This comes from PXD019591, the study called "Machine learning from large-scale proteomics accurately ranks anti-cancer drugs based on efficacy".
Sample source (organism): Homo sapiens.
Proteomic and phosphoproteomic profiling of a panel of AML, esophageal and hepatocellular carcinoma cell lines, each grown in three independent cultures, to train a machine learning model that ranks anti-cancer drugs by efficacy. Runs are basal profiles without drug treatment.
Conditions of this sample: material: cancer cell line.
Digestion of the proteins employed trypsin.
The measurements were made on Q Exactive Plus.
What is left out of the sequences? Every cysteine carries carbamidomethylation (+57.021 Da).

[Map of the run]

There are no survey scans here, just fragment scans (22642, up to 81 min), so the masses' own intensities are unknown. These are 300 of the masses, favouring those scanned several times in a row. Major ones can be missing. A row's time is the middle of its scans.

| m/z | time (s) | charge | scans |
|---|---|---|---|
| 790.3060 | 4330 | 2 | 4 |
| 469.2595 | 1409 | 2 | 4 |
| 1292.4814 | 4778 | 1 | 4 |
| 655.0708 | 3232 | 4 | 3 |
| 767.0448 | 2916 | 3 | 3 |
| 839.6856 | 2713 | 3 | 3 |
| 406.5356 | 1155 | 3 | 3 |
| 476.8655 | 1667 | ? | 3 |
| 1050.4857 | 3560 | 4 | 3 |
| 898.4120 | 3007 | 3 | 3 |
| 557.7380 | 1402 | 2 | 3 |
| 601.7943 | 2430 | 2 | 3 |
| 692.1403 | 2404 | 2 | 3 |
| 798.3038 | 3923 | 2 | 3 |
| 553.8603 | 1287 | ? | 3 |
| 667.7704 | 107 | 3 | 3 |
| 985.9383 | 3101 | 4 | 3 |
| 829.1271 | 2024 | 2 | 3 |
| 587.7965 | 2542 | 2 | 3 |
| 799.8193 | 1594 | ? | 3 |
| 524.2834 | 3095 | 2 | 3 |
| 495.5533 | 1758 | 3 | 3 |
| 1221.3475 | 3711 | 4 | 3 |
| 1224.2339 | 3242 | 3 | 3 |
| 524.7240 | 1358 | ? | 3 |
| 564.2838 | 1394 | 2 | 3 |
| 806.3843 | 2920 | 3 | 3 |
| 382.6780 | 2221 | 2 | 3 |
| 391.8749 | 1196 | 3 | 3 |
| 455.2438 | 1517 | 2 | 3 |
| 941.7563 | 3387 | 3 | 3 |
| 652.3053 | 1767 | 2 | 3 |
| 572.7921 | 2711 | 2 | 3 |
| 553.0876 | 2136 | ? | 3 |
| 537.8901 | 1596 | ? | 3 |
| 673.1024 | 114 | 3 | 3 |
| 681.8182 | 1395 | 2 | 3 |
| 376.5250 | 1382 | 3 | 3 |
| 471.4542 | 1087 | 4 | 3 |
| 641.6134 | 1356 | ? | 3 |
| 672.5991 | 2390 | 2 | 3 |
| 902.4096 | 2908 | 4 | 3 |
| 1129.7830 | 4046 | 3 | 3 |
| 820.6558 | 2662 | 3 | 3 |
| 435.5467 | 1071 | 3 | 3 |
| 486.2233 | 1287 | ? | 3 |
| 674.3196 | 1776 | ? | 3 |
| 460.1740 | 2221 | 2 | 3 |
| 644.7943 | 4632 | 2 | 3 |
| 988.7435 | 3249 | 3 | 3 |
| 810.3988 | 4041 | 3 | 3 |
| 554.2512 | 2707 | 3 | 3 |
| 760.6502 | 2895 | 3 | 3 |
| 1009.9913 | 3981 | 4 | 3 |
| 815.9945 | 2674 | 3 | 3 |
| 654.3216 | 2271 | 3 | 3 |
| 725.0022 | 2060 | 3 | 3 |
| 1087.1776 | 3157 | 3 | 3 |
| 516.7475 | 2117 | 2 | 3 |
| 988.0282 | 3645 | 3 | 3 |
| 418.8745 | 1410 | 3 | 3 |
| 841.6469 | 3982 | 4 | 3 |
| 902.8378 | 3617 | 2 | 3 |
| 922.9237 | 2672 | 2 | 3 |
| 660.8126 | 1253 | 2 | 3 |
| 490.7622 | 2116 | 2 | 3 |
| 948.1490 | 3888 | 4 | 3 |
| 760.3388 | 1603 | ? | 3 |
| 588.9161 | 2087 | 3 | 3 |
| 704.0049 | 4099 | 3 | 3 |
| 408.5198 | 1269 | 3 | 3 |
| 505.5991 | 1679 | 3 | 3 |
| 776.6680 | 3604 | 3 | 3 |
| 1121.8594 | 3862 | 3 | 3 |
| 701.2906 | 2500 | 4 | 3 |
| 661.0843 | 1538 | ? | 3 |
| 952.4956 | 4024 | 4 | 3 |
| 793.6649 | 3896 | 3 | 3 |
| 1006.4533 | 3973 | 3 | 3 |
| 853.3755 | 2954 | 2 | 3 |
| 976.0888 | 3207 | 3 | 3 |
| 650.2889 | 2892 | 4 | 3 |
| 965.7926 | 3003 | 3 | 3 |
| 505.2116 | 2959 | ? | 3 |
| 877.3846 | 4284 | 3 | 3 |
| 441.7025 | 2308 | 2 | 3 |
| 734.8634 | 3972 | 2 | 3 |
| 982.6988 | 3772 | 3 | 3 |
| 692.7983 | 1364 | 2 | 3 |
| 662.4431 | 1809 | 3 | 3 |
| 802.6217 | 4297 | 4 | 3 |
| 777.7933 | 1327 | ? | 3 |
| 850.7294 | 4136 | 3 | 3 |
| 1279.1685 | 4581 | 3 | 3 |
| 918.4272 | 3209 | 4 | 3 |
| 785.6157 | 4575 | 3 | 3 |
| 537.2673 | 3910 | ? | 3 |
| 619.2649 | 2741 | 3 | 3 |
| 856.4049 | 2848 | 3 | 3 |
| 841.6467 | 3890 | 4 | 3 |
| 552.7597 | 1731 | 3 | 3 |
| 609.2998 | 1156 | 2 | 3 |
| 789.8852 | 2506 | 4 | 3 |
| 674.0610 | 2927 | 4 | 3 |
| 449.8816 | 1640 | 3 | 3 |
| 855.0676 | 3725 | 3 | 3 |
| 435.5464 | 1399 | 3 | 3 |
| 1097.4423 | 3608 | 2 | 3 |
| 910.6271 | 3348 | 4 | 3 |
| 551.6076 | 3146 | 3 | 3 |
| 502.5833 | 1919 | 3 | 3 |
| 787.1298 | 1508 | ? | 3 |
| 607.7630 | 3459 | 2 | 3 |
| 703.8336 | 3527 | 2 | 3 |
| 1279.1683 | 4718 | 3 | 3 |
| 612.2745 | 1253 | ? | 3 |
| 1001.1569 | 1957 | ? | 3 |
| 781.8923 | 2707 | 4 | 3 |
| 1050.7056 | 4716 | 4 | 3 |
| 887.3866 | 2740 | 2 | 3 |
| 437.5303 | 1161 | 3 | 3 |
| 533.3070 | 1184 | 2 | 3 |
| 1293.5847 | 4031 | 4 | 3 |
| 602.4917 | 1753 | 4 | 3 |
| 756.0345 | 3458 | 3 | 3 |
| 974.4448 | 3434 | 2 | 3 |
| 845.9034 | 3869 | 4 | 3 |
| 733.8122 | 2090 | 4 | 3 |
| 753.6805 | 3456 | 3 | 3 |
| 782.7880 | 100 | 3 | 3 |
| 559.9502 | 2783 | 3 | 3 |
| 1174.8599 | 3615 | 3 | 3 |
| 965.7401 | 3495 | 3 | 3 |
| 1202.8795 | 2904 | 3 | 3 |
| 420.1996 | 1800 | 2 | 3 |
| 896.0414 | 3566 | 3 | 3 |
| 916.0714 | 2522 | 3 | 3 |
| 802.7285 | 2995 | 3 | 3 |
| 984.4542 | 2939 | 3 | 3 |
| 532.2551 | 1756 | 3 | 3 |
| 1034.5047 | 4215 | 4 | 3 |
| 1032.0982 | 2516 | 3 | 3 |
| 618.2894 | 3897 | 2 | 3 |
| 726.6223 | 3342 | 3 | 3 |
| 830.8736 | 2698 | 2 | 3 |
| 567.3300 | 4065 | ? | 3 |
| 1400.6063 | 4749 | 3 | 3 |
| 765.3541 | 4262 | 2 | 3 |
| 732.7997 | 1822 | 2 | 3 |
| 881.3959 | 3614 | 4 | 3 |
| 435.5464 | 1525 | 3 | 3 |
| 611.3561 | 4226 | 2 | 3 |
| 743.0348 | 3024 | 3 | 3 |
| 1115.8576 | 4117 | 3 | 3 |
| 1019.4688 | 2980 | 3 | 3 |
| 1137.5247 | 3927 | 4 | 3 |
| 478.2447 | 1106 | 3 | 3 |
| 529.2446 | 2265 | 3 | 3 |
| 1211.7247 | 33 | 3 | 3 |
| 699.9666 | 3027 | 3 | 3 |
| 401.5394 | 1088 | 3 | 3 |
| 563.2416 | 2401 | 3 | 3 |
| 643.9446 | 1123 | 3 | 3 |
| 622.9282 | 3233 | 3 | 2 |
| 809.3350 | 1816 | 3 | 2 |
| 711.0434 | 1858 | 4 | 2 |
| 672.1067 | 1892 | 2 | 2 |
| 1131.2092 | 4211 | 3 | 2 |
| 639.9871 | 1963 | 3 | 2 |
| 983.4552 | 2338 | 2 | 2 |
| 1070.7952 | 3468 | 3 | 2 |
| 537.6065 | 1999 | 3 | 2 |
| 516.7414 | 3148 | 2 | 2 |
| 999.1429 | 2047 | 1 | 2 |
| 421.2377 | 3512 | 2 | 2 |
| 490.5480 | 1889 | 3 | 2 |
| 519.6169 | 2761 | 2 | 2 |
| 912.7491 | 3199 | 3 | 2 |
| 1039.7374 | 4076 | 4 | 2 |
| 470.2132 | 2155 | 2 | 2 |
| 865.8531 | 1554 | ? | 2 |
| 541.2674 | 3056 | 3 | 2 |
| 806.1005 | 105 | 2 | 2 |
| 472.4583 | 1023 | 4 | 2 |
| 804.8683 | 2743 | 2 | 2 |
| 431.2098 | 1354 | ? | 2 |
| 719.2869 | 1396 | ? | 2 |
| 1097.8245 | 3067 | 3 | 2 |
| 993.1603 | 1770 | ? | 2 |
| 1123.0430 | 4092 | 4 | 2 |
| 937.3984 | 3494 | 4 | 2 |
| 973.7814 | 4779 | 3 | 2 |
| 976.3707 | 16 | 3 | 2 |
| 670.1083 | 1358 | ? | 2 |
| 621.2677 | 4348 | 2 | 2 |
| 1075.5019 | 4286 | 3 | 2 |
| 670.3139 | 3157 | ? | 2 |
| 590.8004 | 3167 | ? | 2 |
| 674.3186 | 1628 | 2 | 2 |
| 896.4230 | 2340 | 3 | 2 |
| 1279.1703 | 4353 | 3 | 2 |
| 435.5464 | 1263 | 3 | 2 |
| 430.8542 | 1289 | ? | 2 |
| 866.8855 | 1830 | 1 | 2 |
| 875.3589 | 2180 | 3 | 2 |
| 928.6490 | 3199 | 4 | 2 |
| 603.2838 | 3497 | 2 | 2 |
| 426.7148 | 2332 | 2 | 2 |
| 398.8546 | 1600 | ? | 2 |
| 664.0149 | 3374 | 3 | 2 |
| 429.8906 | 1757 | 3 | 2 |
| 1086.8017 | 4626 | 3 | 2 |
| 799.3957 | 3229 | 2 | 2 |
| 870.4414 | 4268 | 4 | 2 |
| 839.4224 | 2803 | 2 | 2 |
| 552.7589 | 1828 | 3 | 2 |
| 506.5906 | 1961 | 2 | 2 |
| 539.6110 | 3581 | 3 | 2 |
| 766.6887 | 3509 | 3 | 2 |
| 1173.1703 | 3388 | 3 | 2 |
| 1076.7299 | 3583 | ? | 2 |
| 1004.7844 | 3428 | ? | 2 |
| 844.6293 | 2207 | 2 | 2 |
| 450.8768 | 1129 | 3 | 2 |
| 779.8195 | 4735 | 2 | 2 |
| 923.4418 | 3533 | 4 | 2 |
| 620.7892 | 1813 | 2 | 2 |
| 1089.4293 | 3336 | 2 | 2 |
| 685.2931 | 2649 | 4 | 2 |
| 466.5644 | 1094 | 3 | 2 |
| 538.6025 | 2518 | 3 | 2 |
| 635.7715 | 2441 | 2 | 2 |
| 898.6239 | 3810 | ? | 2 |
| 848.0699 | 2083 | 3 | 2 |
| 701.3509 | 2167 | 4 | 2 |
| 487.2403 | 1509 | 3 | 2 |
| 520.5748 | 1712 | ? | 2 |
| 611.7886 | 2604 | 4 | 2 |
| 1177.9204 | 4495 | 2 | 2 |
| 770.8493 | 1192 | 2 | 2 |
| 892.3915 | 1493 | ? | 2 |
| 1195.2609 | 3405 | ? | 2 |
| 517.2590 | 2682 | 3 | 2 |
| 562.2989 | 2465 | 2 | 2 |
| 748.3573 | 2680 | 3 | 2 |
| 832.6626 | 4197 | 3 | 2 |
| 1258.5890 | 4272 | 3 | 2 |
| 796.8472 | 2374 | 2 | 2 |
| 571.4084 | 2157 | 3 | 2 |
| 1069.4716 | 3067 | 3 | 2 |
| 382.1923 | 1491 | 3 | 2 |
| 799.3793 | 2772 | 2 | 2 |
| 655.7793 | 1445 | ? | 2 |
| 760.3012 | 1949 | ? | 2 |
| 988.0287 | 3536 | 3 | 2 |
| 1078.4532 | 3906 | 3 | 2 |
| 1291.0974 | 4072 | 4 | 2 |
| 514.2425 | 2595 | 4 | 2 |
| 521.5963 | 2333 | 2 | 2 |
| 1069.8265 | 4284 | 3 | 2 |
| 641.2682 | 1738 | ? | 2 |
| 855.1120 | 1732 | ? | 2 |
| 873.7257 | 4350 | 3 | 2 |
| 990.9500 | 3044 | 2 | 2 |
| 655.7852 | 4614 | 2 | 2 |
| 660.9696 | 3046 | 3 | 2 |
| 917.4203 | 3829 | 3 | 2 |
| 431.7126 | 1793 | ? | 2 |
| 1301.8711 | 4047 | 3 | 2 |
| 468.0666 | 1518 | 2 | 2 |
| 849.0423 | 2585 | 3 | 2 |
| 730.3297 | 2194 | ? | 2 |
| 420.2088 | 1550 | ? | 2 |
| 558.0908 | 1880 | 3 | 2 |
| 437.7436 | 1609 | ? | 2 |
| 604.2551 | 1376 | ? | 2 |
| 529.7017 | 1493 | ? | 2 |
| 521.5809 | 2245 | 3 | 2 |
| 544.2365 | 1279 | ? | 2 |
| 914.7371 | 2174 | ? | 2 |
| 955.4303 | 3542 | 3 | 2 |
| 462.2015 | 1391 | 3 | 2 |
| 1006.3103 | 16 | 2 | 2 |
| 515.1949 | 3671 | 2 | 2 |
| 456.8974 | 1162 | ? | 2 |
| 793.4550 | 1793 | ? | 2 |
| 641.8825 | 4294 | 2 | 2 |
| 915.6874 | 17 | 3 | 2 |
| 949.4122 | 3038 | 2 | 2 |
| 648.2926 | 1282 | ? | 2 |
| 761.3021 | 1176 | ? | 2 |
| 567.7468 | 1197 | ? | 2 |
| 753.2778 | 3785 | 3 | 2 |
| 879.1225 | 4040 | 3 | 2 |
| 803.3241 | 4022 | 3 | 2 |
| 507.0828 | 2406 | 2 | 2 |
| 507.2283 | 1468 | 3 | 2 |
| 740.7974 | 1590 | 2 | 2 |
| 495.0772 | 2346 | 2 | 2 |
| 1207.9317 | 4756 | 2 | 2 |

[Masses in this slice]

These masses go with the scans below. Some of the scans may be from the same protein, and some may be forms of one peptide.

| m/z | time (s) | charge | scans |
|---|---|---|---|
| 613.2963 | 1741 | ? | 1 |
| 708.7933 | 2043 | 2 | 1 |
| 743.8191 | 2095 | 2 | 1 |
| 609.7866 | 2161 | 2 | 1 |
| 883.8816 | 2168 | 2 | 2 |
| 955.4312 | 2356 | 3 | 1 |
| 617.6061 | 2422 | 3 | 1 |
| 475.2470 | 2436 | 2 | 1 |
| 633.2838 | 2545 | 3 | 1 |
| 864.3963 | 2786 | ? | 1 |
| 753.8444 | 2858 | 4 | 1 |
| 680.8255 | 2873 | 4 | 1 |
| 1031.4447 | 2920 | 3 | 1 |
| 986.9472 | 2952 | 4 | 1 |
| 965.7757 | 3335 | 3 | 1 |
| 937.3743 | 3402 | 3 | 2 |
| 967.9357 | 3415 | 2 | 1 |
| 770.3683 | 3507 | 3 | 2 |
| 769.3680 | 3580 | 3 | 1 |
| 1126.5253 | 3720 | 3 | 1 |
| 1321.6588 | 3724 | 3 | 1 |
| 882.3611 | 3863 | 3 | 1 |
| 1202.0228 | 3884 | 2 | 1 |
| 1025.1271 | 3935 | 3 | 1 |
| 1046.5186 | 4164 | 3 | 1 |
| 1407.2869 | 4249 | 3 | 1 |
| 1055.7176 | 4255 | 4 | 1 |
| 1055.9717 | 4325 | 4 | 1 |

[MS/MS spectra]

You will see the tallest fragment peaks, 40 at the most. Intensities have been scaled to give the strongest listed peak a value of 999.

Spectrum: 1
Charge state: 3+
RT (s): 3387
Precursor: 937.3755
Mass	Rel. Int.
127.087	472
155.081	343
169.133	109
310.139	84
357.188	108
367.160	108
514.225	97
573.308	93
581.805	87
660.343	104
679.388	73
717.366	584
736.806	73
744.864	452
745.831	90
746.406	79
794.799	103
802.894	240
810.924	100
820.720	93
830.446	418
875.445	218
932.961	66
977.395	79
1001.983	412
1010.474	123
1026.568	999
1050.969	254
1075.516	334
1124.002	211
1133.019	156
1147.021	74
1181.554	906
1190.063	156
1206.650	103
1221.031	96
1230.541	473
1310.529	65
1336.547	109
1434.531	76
Putative peptide: GPPDFS[Phospho]S[Phospho]DEEREPT[Phospho]PVLGSGAAAAGR
Match probability: 0.98
Runners-up: none
From: Lamina-associated polypeptide 2, isoforms beta/gamma (TMPO, P42167)
Annotation: y7 at 573.308, y8 +S at 660.343, y9 +G at 717.366, y10 +L at 830.446, y12 +PV at 1026.568, b2 +GP at 155.081, b4 +PD at 367.160, b5 +F at 514.225, y4-NH3 at 357.188, y14-H3PO4 at 1206.650, y16-H3PO4 2+ at 746.406, y17-H3PO4 2+ at 810.924, y18-H3PO4 2+ at 875.445, y19-H3PO4 2+ at 932.961, a2 at 127.087, int PPD at 310.139

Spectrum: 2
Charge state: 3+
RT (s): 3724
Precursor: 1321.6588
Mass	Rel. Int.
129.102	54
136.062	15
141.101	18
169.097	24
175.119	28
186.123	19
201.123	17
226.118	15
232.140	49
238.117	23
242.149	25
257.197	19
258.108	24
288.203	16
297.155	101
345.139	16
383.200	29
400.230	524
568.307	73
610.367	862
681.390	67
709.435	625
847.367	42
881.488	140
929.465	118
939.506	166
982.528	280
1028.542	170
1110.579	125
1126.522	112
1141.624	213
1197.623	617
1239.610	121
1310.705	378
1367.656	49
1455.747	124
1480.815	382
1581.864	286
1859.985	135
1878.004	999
Putative peptide: KKS[Phospho]MEELTVIQCTSQELPAQTGLLSQTGDVPLPAGR
Match probability: 0.85
Runners-up: KKSMEELT[Phospho]VIQCTSQELPAQTGLLSQTGDVPLPAGR (0.15)
Localization is not certain.
From: Uncharacterized protein FLJ45252 (Q6ZSR9)
Annotation (best match): y1 +R at 175.119, y2 +G at 232.140, y4 +PA at 400.230, y6 +PL at 610.367, y7 +V at 709.435, y9 +GD at 881.488, y10 +T at 982.528, y11 +Q at 1110.579, y12 +S at 1197.623, y13 +L at 1310.705, y15 +GL at 1480.815, y16 +T at 1581.864, y19 +PAQ at 1878.004, y19 2+ at 939.506, b2 +KK at 257.197, b2 2+ at 129.102, b9 at 1126.522, b10 +I at 1239.610, b11 +Q at 1367.656, y4-NH3 at 383.200, y19-H2O at 1859.985, b9-H3PO4 at 1028.542, b10-H3PO4 at 1141.624, int PA-CO at 141.101, int PA at 169.097, int TV at 201.123, int PAG at 226.118, int IQ at 242.149, int QE at 258.108, int PAQ at 297.155, int SQE at 345.139, int PAQTGL at 568.307

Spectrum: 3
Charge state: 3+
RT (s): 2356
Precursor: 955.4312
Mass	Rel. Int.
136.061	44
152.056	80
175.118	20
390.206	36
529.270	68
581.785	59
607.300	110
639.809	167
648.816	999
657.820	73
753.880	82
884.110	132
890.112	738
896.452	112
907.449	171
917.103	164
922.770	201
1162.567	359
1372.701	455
Putative peptide: LREQGTESRS[Phospho]ST[Phospho]PLPTISSSAENTR
Match probability: 0.35
Runners-up: LREQGTESRSS[Phospho]T[Phospho]PLPTISSSAENTR (0.25); LREQGTES[Phospho]RSST[Phospho]PLPTISSSAENTR (0.10); LREQGT[Phospho]ESRSST[Phospho]PLPTISSSAENTR (0.05)
Localization is not certain.
From: Lamina-associated polypeptide 2, isoforms beta/gamma (TMPO, P42167), if the peptide is right
Annotation (best match): y1 +R at 175.118, y3 +NT at 390.206, y11 at 1162.567, y11 2+ at 581.785, y13 +PL at 1372.701, b9 2+ at 529.270, b11-H3PO4 2+ at 607.300, precursor-H3PO4 3+ at 922.770

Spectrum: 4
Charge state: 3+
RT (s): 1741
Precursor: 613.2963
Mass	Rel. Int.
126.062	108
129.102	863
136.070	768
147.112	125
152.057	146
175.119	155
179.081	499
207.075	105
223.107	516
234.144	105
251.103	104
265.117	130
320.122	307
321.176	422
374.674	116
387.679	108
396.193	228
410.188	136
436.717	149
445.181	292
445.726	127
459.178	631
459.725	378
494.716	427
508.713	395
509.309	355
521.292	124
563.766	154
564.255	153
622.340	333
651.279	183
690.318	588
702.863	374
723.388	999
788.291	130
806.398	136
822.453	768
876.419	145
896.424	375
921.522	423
Putative peptide: KS[Phospho]DNHSPAVVTTTVSSK
Match probability: 0.50
Runners-up: KSDNHS[Phospho]PAVVTTTVSSK (0.45)
Localization is not certain.
From: Ankyrin repeat domain-containing protein 17 (ANKRD17, O75179)
Annotation (best match): y1 +K at 147.112, y2 +S at 234.144, y3 +S at 321.176, y5 +TV at 521.292, y6 +T at 622.340, y7 +T at 723.388, y8 +V at 822.453, y9 +V at 921.522, b8 2+ at 459.178, b9 2+ +V at 508.713, y1-H2O at 129.102, y16-H3PO4 2+ at 806.398, b5-H3PO4 at 564.255, b6-H3PO4 at 651.279, b7-H3PO4 2+ at 374.674, b8-H3PO4 2+ at 410.188, b9-H3PO4 2+ at 459.725

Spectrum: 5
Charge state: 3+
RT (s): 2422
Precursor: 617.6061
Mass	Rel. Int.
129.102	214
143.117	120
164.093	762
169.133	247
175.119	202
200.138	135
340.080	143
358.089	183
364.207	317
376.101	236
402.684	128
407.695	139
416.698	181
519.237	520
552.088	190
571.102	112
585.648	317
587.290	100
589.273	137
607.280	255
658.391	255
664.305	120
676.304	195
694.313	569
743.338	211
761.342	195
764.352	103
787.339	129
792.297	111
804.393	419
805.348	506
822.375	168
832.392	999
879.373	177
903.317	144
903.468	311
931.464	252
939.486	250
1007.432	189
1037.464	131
Putative peptide: GRFPESSAVQSSS[Phospho]FER
Match probability: 0.50
Runners-up: GRFPESSAVQSS[Phospho]SFER (0.40)
Localization is not certain.
From: SAFB-like transcription modulator (SLTM, Q9NWH9)
Annotation (best match): y1 +R at 175.119, y6 at 792.297, b5 at 587.290, b8 +SSA at 832.392, b8 2+ at 416.698, b9 +V at 931.464, y5-H3PO4 at 607.280, y6-H3PO4 at 694.313, y7-H3PO4 at 822.375, y7-NH3 at 903.317, b7-H2O at 743.338, b8-H2O 2+ at 407.695, a8 at 804.393, a9 at 903.468

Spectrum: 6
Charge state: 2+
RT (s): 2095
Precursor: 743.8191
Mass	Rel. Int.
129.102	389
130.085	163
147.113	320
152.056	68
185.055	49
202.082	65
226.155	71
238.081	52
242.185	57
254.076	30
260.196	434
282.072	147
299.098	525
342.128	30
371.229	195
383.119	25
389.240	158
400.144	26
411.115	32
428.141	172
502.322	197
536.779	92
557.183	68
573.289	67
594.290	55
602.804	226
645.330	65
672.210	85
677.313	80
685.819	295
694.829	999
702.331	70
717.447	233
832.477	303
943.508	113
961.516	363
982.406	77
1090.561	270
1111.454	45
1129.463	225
Putative peptide: S[Phospho]DNEEDSKIELK
Match probability: 0.99
Runners-up: none
From: Lamina-associated polypeptide 2, isoforms beta/gamma (TMPO, P42167)
Annotation: y1 +K at 147.113, y2 +L at 260.196, y3 +E at 389.240, y4 +I at 502.322, y6 +SK at 717.447, y7 +D at 832.477, y8 +E at 961.516, y9 +E at 1090.561, y10 2+ +N at 602.804, y1-H2O at 129.102, y1-NH3 at 130.085, y2-H2O at 242.185, y3-H2O at 371.229, y8-H2O at 943.508, y9-H2O 2+ at 536.779, y10-NH3 2+ at 594.290, b2-H3PO4 at 185.055, b3-H3PO4 at 299.098, b4-H3PO4 at 428.141, b5-H3PO4 at 557.183, b6-H3PO4 at 672.210, b10-H3PO4 at 1129.463, precursor-H3PO4 2+ at 694.829

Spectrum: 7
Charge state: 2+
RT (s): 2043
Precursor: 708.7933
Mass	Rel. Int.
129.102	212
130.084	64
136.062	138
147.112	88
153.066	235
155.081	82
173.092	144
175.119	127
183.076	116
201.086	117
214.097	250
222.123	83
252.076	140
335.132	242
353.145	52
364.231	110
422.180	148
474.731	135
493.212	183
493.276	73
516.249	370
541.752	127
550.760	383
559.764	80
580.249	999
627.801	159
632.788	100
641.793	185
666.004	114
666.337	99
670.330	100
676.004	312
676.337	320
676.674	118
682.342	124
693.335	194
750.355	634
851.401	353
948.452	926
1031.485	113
Putative peptide: EAST[Phospho]PTGISASCR
Match probability: 0.98
Runners-up: none
From: Lamina-associated polypeptide 2, isoforms beta/gamma (TMPO, P42167)
Annotation: y1 +R at 175.119, y3 +SC at 422.180, y4 +A at 493.212, y5 +S at 580.249, y6 +I at 693.335, y7 +G at 750.355, y8 +T at 851.401, y9 +P at 948.452, y9 2+ at 474.731, b2 +EA at 201.086, y10-H3PO4 at 1031.485, y10-H3PO4 2+ at 516.249, y11-H3PO4 2+ at 559.764, b2-H2O at 183.076, a2 at 173.092

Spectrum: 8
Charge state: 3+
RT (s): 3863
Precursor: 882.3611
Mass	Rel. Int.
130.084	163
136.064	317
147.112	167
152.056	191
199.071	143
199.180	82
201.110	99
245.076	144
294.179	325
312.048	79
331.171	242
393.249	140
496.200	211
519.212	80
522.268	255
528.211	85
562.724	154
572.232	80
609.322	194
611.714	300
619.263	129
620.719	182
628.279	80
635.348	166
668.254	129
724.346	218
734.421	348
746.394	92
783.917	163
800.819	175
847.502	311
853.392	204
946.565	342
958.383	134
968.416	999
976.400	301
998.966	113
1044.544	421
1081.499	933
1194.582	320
Putative peptide: SSRPS[Phospho]MDSEGGS[Phospho]LLLDEDSEVFK
Match probability: 0.35
Runners-up: SSRPS[Phospho]MDS[Phospho]EGGSLLLDEDSEVFK (0.35); SSRPSMDS[Phospho]EGGS[Phospho]LLLDEDSEVFK (0.15)
Localization is not certain.
From: PDZ and LIM domain protein 2 (PDLIM2, Q96JY6)
Annotation (best match): y1 +K at 147.112, y2 +F at 294.179, y3 +V at 393.249, y5 +SE at 609.322, y6 +D at 724.346, y7 +E at 853.392, y8 +D at 968.416, y9 +L at 1081.499, y10 +L at 1194.582, b3 +SSR at 331.171, y1-NH3 at 130.084, b6-H3PO4 at 628.279, b12-H3PO4 2+ at 620.719, int DE at 245.076

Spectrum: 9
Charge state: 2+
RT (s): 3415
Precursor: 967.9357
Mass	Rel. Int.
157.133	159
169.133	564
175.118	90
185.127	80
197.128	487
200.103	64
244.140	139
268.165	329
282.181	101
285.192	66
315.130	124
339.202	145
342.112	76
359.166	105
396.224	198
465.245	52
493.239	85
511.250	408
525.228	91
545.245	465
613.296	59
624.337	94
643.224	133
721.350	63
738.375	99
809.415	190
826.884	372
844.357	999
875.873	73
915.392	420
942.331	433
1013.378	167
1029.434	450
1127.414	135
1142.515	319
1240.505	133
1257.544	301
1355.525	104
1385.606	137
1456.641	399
Putative peptide: AIPVAQDLNAPSDWDS[Phospho]R
Match probability: 0.99
Runners-up: none
From: Osteopontin (SPP1, P10451)
Annotation: y1 +R at 175.118, y4 +WDS[Phospho] at 643.224, y7 +PSD at 942.331, y8 +A at 1013.378, y9 +N at 1127.414, y10 +L at 1240.505, y11 +D at 1355.525, y15 2+ at 875.873, b2 +AI at 185.127, b3 +P at 282.181, y2-H3PO4 at 244.140, y3-H3PO4 at 359.166, y4-H3PO4 at 545.245, y7-H3PO4 at 844.357, y8-H3PO4 at 915.392, y9-H3PO4 at 1029.434, y10-H3PO4 at 1142.515, y11-H3PO4 at 1257.544, y12-H3PO4 at 1385.606, y13-H3PO4 at 1456.641, y15-H3PO4 2+ at 826.884, a2 at 157.133, int PV-CO at 169.133, int PV at 197.128, int AQ at 200.103, int PVA at 268.165, int AQD at 315.130, int PVAQ at 396.224, int PVAQD at 511.250, int PVAQDL at 624.337

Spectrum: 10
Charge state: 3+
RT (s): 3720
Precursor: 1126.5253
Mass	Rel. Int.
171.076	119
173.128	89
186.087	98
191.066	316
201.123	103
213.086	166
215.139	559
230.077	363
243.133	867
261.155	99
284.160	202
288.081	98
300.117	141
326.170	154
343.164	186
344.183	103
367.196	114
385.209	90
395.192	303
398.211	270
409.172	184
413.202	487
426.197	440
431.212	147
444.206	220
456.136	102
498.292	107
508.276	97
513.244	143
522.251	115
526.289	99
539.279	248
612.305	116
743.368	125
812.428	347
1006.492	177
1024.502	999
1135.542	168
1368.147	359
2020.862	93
Putative peptide: IETSIGQSTVIIDLTEDS[Phospho]NEQPDSLVDHNK
Match probability: 0.45
Runners-up: IETSIGQS[Phospho]TVIIDLTEDSNEQPDSLVDHNK (0.20); IETSIGQSTVIIDLT[Phospho]EDSNEQPDSLVDHNK (0.15); IETSIGQST[Phospho]VIIDLTEDSNEQPDSLVDHNK (0.10)
Localization is not certain.
From: Chromatin assembly factor 1 subunit A (CHAF1A, Q13111)
Annotation (best match): y2 +NK at 261.155, y3 +H at 398.211, y4 +D at 513.244, y5 +V at 612.305, y7 +SL at 812.428, y9 +PD at 1024.502, y17 at 2020.862, b2 +IE at 243.133, b3 +T at 344.183, b4 +S at 431.212, y9-H2O at 1006.492, y10-NH3 at 1135.542, b3-H2O at 326.170, b4-H2O at 413.202, b5-H2O at 526.289, a2 at 215.139, int SI-CO at 173.128, int GQ at 186.087, int SI at 201.123, int PD at 213.086, int PDS at 300.117

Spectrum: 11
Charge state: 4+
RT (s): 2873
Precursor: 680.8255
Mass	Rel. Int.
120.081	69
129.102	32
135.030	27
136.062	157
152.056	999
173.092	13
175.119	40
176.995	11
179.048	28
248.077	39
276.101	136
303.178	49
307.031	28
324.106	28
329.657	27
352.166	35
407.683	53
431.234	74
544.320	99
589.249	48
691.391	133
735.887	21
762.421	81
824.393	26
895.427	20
Putative peptide: RS[Phospho]PVS[Phospho]PQLQQQHQAAAAAFLQQR
Match probability: 0.99
Runners-up: none
From: Cytoplasmic polyadenylation element-binding protein 2 (CPEB2, Q7Z5Q1)
Annotation: y1 +R at 175.119, y2 +Q at 303.178, y3 +Q at 431.234, y4 +L at 544.320, y5 +F at 691.391, y6 +A at 762.421, b2 +RS[Phospho] at 324.106, b5-H3PO4 at 589.249, b7-H3PO4 2+ at 407.683, b14-H3PO4 2+ at 824.393, b16-H3PO4 2+ at 895.427, imm. F at 120.081

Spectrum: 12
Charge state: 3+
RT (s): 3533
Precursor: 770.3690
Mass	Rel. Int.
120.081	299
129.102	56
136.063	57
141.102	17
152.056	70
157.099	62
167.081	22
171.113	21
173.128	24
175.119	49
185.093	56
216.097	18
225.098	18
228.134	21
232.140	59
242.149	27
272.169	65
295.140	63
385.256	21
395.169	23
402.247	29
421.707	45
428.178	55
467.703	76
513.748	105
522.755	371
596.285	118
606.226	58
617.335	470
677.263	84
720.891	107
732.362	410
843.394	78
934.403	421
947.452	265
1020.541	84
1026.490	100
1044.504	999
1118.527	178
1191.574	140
Putative peptide: SHS[Phospho]TIASLGLAFPSQN[Deamidated]GSAAVGR
Match probability: 0.90
Runners-up: none
From: Lysosomal-trafficking regulator (LYST, Q99698)
Annotation: y1 +R at 175.119, y2 +G at 232.140, y4 +AV at 402.247, y7 +GSA at 617.335, y8 +N[Deamidated] at 732.362, y10 +SQ at 947.452, y11 +P at 1044.504, y11 2+ at 522.755, y12 +F at 1191.574, y12 2+ at 596.285, b2 +SH at 225.098, b5 +S[Phospho]TI at 606.226, b6 +A at 677.263, b9 +SLG at 934.403, b9 2+ at 467.703, b11 +LA at 1118.527, y9-NH3 at 843.394, y9-H2O 2+ at 421.707, y11-H2O at 1026.490, y11-H2O 2+ at 513.748, b4-H3PO4 at 395.169, b11-H3PO4 at 1020.541, int VG-CO at 129.102, int VG at 157.099, int PS-H2O at 167.081, int LG at 171.113, int PS at 185.093, int SQ at 216.097, int AVG at 228.134, int GLA at 242.149, int PSQN[Deamidated] at 428.178, imm. F at 120.081

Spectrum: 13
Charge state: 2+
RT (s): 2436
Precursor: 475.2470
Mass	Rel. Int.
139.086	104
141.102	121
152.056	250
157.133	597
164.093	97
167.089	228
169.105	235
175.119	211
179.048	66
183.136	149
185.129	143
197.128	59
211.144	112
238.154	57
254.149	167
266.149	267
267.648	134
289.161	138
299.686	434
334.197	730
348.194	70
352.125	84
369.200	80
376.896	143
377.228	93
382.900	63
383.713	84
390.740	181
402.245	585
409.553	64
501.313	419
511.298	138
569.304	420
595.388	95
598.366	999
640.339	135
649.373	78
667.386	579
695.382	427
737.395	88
Putative peptide: no reliable match

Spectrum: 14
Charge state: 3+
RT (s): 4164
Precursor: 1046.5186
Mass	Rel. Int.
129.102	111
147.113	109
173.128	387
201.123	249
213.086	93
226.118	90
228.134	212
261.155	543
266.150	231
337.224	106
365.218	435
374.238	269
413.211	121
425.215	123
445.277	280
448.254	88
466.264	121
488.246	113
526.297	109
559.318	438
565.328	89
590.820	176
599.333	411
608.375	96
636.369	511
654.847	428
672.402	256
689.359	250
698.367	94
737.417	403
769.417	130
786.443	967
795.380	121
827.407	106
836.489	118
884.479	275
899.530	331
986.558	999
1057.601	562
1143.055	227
Putative peptide: TVPPAVTGITFLSGGQS[Phospho]EEEASINLNAINK
Match probability: 0.45
Runners-up: TVPPAVTGITFLS[Phospho]GGQSEEEASINLNAINK (0.25); TVPPAVTGIT[Phospho]FLSGGQSEEEASINLNAINK (0.15)
Localization is not certain.
From: Fructose-bisphosphate aldolase A (ALDOA, P04075)
Annotation (best match): y1 +K at 147.113, y2 +N at 261.155, y3 +I at 374.238, y4 +A at 445.277, y5 +N at 559.318, y6 +L at 672.402, y7 +N at 786.443, y8 +I at 899.530, y9 +S at 986.558, y10 +A at 1057.601, b2 +TV at 201.123, b5 +PPA at 466.264, b6 +V at 565.328, b9 +TGI at 836.489, y1-H2O at 129.102, y7-NH3 at 769.417, b5-H2O at 448.254, a2 at 173.128, int IN at 228.134, int PPA at 266.150, int VPPA at 365.218, int NLNA at 413.211

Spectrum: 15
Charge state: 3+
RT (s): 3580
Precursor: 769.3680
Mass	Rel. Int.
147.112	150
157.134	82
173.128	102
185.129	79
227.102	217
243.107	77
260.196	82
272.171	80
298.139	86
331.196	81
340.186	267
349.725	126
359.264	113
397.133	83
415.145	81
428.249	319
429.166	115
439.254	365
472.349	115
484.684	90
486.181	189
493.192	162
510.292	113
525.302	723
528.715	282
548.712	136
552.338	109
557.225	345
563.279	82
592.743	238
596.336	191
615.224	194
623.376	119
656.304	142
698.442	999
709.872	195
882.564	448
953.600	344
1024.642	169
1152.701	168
Putative peptide: S[Phospho]ESEAENQQAGAAALAPEIVIK
Match probability: 0.65
Runners-up: SES[Phospho]EAENQQAGAAALAPEIVIK (0.30)
Localization is not certain.
From: Anaphase-promoting complex subunit 4 (ANAPC4, Q9UJX5)
Annotation (best match): y1 +K at 147.112, y2 +I at 260.196, y3 +V at 359.264, y4 +I at 472.349, y6 +PE at 698.442, y6 2+ at 349.725, y8 +LA at 882.564, y9 +A at 953.600, y10 +A at 1024.642, y12 +GA at 1152.701, b4-H3PO4 at 415.145, b5-H3PO4 at 486.181, b6-H3PO4 at 615.224, int APE at 298.139, int PEI at 340.186, int PEIV at 439.254, int PEIVI at 552.338

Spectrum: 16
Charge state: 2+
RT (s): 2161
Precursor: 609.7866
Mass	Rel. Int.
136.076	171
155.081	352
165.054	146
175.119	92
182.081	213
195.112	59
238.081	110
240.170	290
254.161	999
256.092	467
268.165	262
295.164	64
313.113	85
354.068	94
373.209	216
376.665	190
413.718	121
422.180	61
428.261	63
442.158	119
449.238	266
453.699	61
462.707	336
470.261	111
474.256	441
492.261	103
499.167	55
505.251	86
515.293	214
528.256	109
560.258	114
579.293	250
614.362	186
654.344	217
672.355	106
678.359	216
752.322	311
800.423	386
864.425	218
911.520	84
Putative peptide: RPHT[Phospho]PTPGIY
Match probability: 0.80
Runners-up: RPHTPT[Phospho]PGIY (0.20)
Localization is not certain.
From: Transformer-2 protein homolog beta (TRA2B, P62995)
Annotation (best match): y1 +Y at 182.081, y2 +I at 295.164, y4 +PG at 449.238, b2 +RP at 254.161, b8 2+ at 462.707, b3-H2O at 373.209, b4-H3PO4 at 474.256, b6-H3PO4 at 672.355, b6-H2O at 752.322, b6-H2O 2+ at 376.665, b8-H3PO4 2+ at 413.718, b8-H2O 2+ at 453.699, b9-H3PO4 2+ at 470.261, int PG at 155.081, int PGI at 268.165, imm. Y at 136.076

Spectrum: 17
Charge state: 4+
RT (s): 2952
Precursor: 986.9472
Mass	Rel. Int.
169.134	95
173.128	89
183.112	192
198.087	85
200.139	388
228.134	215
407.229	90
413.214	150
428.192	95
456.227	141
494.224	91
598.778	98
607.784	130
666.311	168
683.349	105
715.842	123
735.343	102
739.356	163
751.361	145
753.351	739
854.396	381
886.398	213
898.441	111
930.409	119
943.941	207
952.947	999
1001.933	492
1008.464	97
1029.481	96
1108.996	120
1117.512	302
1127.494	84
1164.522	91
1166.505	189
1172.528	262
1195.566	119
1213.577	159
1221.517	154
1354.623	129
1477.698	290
Putative peptide: QVPVMQGTGMQGASIQGGSQPGGFS[Phospho]PGQNQVTPQDHEK
Match probability: 0.90
Runners-up: none
From: Cleavage stimulation factor subunit 2 (CSTF2, P33240)
Annotation: y3 +HEK at 413.214, y6 +PQD at 753.351, y7 +T at 854.396, y10 +NQV at 1195.566, y13 +PGQ at 1477.698, y13 2+ at 739.356, y18 2+ at 1001.933, y22 2+ at 1166.505, b2 +QV at 228.134, b6 at 683.349, b9 +GTG at 898.441, b10 +M at 1029.481, y6-H2O at 735.343, y18-H3PO4 2+ at 952.947, y22-H3PO4 2+ at 1117.512, y23-H2O 2+ at 1221.517, b4-NH3 at 407.229, b14-H2O at 1354.623, a2 at 200.139, int PVMQ at 456.227

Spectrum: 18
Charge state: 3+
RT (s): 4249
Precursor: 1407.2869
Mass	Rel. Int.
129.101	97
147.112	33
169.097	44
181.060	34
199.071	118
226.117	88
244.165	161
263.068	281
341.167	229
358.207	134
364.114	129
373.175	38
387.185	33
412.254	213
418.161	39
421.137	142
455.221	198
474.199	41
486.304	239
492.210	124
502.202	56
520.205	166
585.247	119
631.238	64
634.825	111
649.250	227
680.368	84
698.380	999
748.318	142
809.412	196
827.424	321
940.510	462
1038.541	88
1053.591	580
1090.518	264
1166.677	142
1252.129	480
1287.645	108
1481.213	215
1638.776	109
Putative peptide: M[Oxidation]DTGVEVSDIGS[Phospho]QDAPIILSDS[Phospho]EEEEMIILEPDKNPK
Match probability: 0.20
Runners-up: M[Oxidation]DTGVEVSDIGS[Phospho]QDAPIILS[Phospho]DSEEEEMIILEPDKNPK (0.20); M[Oxidation]DTGVEVS[Phospho]DIGSQDAPIILSDS[Phospho]EEEEMIILEPDKNPK (0.15); M[Oxidation]DTGVEVS[Phospho]DIGSQDAPIILS[Phospho]DSEEEEMIILEPDKNPK (0.15)
Localization is not certain.
From: Exosome complex component RRP45 (EXOSC9, Q06265), if the peptide is right
Annotation (best match): y1 +K at 147.112, y2 +P at 244.165, y3 +N at 358.207, y4 +K at 486.304, y6 +PD at 698.380, y7 +E at 827.424, y8 +L at 940.510, y9 +I at 1053.591, y10 +I at 1166.677, b2 +M[Oxidation]D at 263.068, b3 +T at 364.114, b4 +G at 421.137, b5 +V at 520.205, b6 +E at 649.250, b7 +V at 748.318, y1-H2O at 129.101, y6-H2O at 680.368, y7-H2O at 809.412, b2-CH4SO at 199.071, b5-H2O at 502.202, b6-CH4SO at 585.247, b6-H2O at 631.238, a5 at 492.210, int AP at 169.097, int TGVE at 387.185, int PDKN at 455.221

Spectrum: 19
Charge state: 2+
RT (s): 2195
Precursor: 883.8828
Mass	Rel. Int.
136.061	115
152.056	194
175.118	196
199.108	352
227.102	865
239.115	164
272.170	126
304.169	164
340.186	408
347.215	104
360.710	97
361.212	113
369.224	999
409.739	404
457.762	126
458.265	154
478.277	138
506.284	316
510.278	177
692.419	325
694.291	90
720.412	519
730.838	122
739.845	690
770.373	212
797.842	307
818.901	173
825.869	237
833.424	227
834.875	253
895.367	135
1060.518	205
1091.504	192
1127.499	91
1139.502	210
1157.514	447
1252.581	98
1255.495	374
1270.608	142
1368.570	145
Putative peptide: ATPELGSSENSASS[Phospho]PPR
Match probability: 0.90
Runners-up: ATPELGSSENSAS[Phospho]SPPR (0.10)
Localization is not certain.
From: Fanconi anemia group J protein (BRIP1, Q9BX63)
Annotation (best match): y1 +R at 175.118, y2 +P at 272.170, y3 +P at 369.224, y6 +ASS[Phospho] at 694.291, y8 +NS at 895.367, y12 at 1255.495, y13 +L at 1368.570, y15 2+ +PE at 797.842, y12-H3PO4 at 1157.514, y13-H3PO4 at 1270.608, int PEL at 340.186

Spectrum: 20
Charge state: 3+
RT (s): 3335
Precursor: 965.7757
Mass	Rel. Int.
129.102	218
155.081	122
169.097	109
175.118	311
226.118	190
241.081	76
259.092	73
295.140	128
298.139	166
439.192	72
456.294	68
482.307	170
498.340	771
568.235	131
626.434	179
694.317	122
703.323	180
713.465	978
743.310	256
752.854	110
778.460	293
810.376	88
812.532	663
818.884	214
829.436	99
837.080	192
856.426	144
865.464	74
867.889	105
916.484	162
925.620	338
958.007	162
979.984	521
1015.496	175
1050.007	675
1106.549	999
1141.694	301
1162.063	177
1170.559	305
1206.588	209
Putative peptide: SGSGPAELS[Phospho]AGEDEEEESELVSKPLLR
Match probability: 0.95
Runners-up: none
From: Rho GTPase-activating protein 9 (ARHGAP9, Q9BRR9)
Annotation: y1 +R at 175.118, y4 +PLL at 498.340, y5 +K at 626.434, y6 +S at 713.465, y7 +V at 812.532, y8 +L at 925.620, y10 +SE at 1141.694, y14 2+ at 829.436, y17 2+ +GED at 979.984, y18 2+ +A at 1015.496, y19-H3PO4 2+ at 1050.007, y20-H3PO4 2+ at 1106.549, y22-H3PO4 2+ at 1206.588, b6-H2O at 439.192, b7-H2O at 568.235, int GP at 155.081, int PA at 169.097, int GPA at 226.118, int EE-H2O at 241.081, int EE at 259.092, int PAE at 298.139

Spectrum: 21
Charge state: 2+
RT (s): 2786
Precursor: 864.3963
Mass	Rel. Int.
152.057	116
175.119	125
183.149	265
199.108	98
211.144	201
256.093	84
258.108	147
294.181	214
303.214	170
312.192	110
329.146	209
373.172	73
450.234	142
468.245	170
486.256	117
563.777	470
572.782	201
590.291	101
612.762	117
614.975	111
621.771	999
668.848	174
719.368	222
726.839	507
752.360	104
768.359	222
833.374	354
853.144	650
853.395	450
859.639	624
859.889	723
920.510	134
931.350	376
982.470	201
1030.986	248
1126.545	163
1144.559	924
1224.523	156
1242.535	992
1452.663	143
Putative peptide: SSTPLPTISSS[Phospho]AENTR
Match probability: 0.40
Runners-up: SSTPLPTISS[Phospho]SAENTR (0.25); SSTPLPTIS[Phospho]SSAENTR (0.25)
Localization is not certain.
From: Lamina-associated polypeptide 2, isoforms beta/gamma (TMPO, P42167)
Annotation (best match): y1 +R at 175.119, y5 at 590.291, y8 +SSS[Phospho] at 931.350, y11 +PTI at 1242.535, y11 2+ at 621.771, y13 +PL at 1452.663, y13 2+ at 726.839, b4 at 373.172, b5 +L at 486.256, y8-H3PO4 at 833.374, y11-H3PO4 at 1144.559, y11-H2O at 1224.523, y11-H3PO4 2+ at 572.782, y11-H2O 2+ at 612.762, y14-H2O 2+ at 768.359, b3-H2O at 258.108, b5-H2O at 468.245, int PL-CO at 183.149, int TP at 199.108, int PL at 211.144, int TPL-H2O at 294.181, int TPL at 312.192

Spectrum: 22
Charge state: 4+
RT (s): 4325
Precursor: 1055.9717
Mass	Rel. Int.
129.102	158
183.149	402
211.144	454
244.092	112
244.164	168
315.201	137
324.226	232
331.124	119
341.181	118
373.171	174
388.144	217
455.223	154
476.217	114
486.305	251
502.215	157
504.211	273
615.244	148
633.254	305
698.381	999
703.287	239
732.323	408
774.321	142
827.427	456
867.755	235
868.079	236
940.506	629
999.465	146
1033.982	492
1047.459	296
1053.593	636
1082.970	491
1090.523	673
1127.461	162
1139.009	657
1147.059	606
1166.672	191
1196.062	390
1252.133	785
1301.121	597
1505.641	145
Putative peptide: MDTGVEVSDIGSQDAP[Oxidation]IILS[Phospho]DS[Phospho]EEEEMIILEPDKNPK via the M+1 peak
Match probability: 0.55
Runners-up: MDTGVEVSDIGSQDAPIILS[Phospho]DS[Phospho]EEEEM[Oxidation]IILEPDKNPK via the M+1 peak (0.25); MDTGVEVSDIGS[Phospho]QDAPIILS[Phospho]DSEEEEM[Oxidation]IILEPDKNPK via the M+1 peak (0.05)
Localization is not certain.
From: Exosome complex component RRP45 (EXOSC9, Q06265)
Annotation (best match): y2 +PK at 244.164, y4 +KN at 486.305, y6 +PD at 698.381, y7 +E at 827.427, y8 +L at 940.506, y9 +I at 1053.593, y10 +I at 1166.672, b5 at 504.211, b6 +E at 633.254, b7 +V at 732.323, b10 +SDI at 1047.459, b15 at 1505.641, y1-H2O at 129.102, y3-NH3 at 341.181, y17-H3PO4 2+ at 999.465, y18-H3PO4 2+ at 1082.970, y20-H3PO4 2+ at 1196.062, b6-H2O at 615.244, a5 at 476.217, int QD at 244.092, int SQD at 331.124, int DTGV at 373.171, int GSQD at 388.144, int PDKN at 455.223

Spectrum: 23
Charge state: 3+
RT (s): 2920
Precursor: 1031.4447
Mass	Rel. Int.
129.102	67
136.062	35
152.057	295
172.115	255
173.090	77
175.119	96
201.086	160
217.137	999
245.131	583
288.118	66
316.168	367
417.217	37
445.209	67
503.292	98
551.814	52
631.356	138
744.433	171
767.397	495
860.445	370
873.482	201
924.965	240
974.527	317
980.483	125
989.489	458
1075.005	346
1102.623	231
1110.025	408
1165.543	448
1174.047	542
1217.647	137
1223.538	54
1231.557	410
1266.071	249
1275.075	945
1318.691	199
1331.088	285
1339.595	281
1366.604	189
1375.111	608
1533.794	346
Putative peptide: MLAESDES[Phospho]GDEESVSQTDKTELQNTLR
Match probability: 0.98
Runners-up: none
From: Oxysterol-binding protein 1 (OSBP, P22059)
Annotation: y1 +R at 175.119, y4 +NTL at 503.292, y5 +Q at 631.356, y6 +L at 744.433, y7 +E at 873.482, y8 +T at 974.527, y9 +K at 1102.623, y9 2+ at 551.814, y10 +D at 1217.647, y11 +T at 1318.691, y13 +SQ at 1533.794, y13 2+ at 767.397, y15 2+ +SV at 860.445, y16 2+ +E at 924.965, y17 2+ +E at 989.489, y21 2+ at 1223.538, b2 +ML at 245.131, b3 +A at 316.168, b4 +E at 445.209, y17-H2O 2+ at 980.483, y20-H3PO4 2+ at 1110.025, a2 at 217.137, a4 at 417.217, int AE-CO at 173.090, int AE at 201.086, int AES at 288.118

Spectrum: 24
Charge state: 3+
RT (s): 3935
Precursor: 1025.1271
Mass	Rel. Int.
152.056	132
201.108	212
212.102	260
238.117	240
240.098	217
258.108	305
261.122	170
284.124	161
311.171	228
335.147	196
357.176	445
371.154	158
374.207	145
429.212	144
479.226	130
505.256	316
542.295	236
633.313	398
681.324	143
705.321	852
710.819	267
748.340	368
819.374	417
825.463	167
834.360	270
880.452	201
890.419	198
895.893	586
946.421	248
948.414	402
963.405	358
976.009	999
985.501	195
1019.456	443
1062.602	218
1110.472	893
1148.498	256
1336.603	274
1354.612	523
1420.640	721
Putative peptide: S[Phospho]TSVPAPYISVTPDASPNVFEEPESNMK
Match probability: 0.35
Runners-up: STS[Phospho]VPAPYISVTPDASPNVFEEPESNMK (0.30); STSVPAPYIS[Phospho]VTPDASPNVFEEPESNMK (0.10); ST[Phospho]SVPAPYISVTPDASPNVFEEPESNMK (0.10)
Localization is not certain.
From: E3 ubiquitin-protein ligase MYCBP2 (MYCBP2, O75592)
Annotation (best match): y4 at 479.226, y6 +PE at 705.321, y7 +E at 834.360, y8 +E at 963.405, y9 +F at 1110.472, y12 +PNV at 1420.640, y12 2+ at 710.819, y16 2+ at 895.893, y17 2+ +T at 946.421, y2-NH3 at 261.122, b3-H3PO4 at 258.108, b4-H3PO4 at 357.176, b10-H3PO4 at 985.501, precursor-NH3 3+ at 1019.456, int PN at 212.102, int PDA at 284.124, int PNV at 311.171, int PDAS at 371.154, int PYI at 374.207, int PAPY at 429.212, int PAPYI at 542.295

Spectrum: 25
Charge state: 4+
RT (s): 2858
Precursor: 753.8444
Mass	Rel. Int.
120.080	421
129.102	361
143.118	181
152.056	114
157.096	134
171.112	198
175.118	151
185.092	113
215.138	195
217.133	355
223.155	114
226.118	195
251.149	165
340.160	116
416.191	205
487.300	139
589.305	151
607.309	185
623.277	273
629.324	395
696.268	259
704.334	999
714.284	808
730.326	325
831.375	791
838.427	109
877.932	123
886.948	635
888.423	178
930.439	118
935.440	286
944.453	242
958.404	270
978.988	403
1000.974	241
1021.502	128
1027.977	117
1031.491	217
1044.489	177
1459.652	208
Putative peptide: HISESCPFPSPGGQLAEVHSVS[Phospho]PEQGAK
Match probability: 0.70
Runners-up: HISESCPFPSPGGQLAEVHS[Phospho]VSPEQGAK (0.20)
Localization is not certain.
From: Probable ATP-dependent RNA helicase DDX59 (DDX59, Q5T1V6)
Annotation (best match): y6 at 629.324, y20 2+ at 1027.977, b2 +HI at 251.149, b6 at 714.284, b8 +PF at 958.404, y1-H2O at 129.102, y10-H3PO4 at 1021.502, y17-H3PO4 2+ at 838.427, y18-H3PO4 2+ at 886.948, y20-H3PO4 2+ at 978.988, b6-H2O at 696.268, a2 at 223.155, int PGGQ at 340.160, imm. F at 120.080

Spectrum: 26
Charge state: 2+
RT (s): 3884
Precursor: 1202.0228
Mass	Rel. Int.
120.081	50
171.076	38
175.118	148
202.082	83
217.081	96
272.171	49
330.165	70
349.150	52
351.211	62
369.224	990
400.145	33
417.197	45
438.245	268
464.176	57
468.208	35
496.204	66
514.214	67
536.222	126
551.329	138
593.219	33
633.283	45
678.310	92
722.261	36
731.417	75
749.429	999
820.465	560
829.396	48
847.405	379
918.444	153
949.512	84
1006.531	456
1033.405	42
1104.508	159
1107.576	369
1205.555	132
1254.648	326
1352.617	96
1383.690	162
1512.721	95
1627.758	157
Putative peptide: unassigned

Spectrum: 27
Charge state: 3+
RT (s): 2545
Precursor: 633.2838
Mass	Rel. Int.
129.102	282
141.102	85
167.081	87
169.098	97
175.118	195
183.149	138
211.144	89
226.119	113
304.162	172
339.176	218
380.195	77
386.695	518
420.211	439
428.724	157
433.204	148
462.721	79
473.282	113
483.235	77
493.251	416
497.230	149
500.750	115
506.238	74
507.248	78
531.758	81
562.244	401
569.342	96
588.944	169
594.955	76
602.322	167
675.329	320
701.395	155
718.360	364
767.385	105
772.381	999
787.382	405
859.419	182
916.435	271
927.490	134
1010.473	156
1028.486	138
Putative peptide: [Gln->pyro-Glu]-QARPGPQS[Phospho]PGSPLEEER
Match probability: 0.99
Runners-up: none
From: Putative neutrophil cytosol factor 1B (NCF1B, A6NI72) (or a close relative)
Annotation: y1 +R at 175.118, y2 +E at 304.162, y3 +E at 433.204, y4 +E at 562.244, y5 +L at 675.329, y6 +P at 772.381, y6 2+ at 386.695, y7 +S at 859.419, y8 +G at 916.435, y9 2+ +P at 507.248, b3 +[Gln->pyro-Glu]-QAR at 339.176, b5 +PG at 493.251, b7 +PQ at 718.360, b8-H3PO4 at 787.382, b11-H3PO4 at 1028.486, int PL-CO at 183.149, int PL at 211.144, int PQ at 226.119, int PGPQ at 380.195

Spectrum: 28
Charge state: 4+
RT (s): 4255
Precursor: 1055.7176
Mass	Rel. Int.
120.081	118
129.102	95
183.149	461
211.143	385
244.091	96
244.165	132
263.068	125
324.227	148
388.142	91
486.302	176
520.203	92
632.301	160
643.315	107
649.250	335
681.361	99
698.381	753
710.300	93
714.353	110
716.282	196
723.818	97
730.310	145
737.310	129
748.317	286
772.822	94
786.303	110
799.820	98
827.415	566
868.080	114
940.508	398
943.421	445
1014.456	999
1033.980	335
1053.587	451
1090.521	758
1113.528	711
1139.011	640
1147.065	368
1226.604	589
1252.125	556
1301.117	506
Putative peptide: M[Oxidation]DTGVEVSDIGSQDAPIILS[Phospho]DS[Phospho]EEEEMIILEPDKNPK
Match probability: 0.75
Runners-up: M[Oxidation]DTGVEVSDIGS[Phospho]QDAPIILS[Phospho]DSEEEEMIILEPDKNPK (0.05)
Localization is not certain.
From: Exosome complex component RRP45 (EXOSC9, Q06265), if the peptide is right
Annotation (best match): y2 +PK at 244.165, y4 +KN at 486.302, y6 +PD at 698.381, y7 +E at 827.415, y8 +L at 940.508, y9 +I at 1053.587, b2 +M[Oxidation]D at 263.068, b5 +TGV at 520.203, b6 +E at 649.250, b7 +V at 748.317, y1-H2O at 129.102, y6-NH3 at 681.361, y22-H3PO4 2+ at 1301.117, b7-H2O at 730.310, int PII at 324.227, int GSQD at 388.142

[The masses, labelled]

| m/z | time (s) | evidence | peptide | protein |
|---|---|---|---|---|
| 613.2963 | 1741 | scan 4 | KS[Phospho]DNHSPAVVTTTVSSK (site uncertain) | ANKRD17 |
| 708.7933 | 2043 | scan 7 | EAST[Phospho]PTGISASCR | TMPO |
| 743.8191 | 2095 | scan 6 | S[Phospho]DNEEDSKIELK | TMPO |
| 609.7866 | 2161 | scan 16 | RPHT[Phospho]PTPGIY (site uncertain) | TRA2B |
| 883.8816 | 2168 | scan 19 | ATPELGSSENSASS[Phospho]PPR (site uncertain) | BRIP1 |
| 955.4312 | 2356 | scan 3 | LREQGTESRS[Phospho]ST[Phospho]PLPTISSSAENTR (only a guess) | TMPO, if the peptide is right |
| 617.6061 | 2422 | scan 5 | GRFPESSAVQSSS[Phospho]FER (site uncertain) | SLTM |
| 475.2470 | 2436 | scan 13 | unlabelled | - |
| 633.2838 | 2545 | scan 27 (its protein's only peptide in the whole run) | [Gln->pyro-Glu]-QARPGPQS[Phospho]PGSPLEEER | NCF1B (or a close relative) (rests on one peptide) |
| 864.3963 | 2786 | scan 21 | SSTPLPTISSS[Phospho]AENTR (site uncertain) | TMPO |
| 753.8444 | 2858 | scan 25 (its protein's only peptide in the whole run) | HISESCPFPSPGGQLAEVHSVS[Phospho]PEQGAK (site uncertain) | DDX59 (rests on one peptide) |
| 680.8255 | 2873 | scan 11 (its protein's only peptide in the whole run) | RS[Phospho]PVS[Phospho]PQLQQQHQAAAAAFLQQR | CPEB2 (rests on one peptide) |
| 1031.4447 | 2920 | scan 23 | MLAESDES[Phospho]GDEESVSQTDKTELQNTLR | OSBP |
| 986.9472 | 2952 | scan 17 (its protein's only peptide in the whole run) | QVPVMQGTGMQGASIQGGSQPGGFS[Phospho]PGQNQVTPQDHEK | CSTF2 (rests on one peptide) |
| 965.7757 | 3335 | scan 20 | SGSGPAELS[Phospho]AGEDEEEESELVSKPLLR | ARHGAP9 |
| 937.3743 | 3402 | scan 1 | GPPDFS[Phospho]S[Phospho]DEEREPT[Phospho]PVLGSGAAAAGR | TMPO |
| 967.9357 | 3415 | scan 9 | AIPVAQDLNAPSDWDS[Phospho]R | SPP1 |
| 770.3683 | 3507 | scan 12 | SHS[Phospho]TIASLGLAFPSQN[Deamidated]GSAAVGR | LYST |
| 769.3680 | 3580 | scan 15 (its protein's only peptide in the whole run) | S[Phospho]ESEAENQQAGAAALAPEIVIK (site uncertain) | ANAPC4 (rests on one peptide) |
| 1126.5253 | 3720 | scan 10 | IETSIGQSTVIIDLTEDS[Phospho]NEQPDSLVDHNK (site uncertain) | CHAF1A |
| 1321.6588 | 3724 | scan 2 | KKS[Phospho]MEELTVIQCTSQELPAQTGLLSQTGDVPLPAGR (site uncertain) | Uncharacterized protein FLJ45252 (Q6ZSR9) |
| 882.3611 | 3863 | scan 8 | SSRPS[Phospho]MDSEGGS[Phospho]LLLDEDSEVFK (site uncertain) | PDLIM2 |
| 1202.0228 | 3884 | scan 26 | unlabelled | - |
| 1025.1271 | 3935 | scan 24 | S[Phospho]TSVPAPYISVTPDASPNVFEEPESNMK (site uncertain) | MYCBP2 |
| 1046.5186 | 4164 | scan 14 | TVPPAVTGITFLSGGQS[Phospho]EEEASINLNAINK (site uncertain) | ALDOA |
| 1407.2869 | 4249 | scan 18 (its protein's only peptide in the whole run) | M[Oxidation]DTGVEVSDIGS[Phospho]QDAPIILSDS[Phospho]EEEEMIILEPDKNPK (only a guess) | EXOSC9, if the peptide is right (rests on one peptide) |
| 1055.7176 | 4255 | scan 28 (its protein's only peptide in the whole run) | M[Oxidation]DTGVEVSDIGSQDAPIILS[Phospho]DS[Phospho]EEEEMIILEPDKNPK (uncertain) | EXOSC9, if the peptide is right (rests on one peptide) |
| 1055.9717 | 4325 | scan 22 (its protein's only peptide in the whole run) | MDTGVEVSDIGSQDAP[Oxidation]IILS[Phospho]DS[Phospho]EEEEMIILEPDKNPK via the M+1 peak (site uncertain) | EXOSC9 (rests on one peptide) |

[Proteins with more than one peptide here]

- Scans 1, 6, 7 and 21: 4 peptides of Lamina-associated polypeptide 2, isoforms beta/gamma (TMPO, P42167). These scans cover residues 61-86, 158-173, 184-195 and 352-364 of its 454 residues. Scan 3 may belong here too.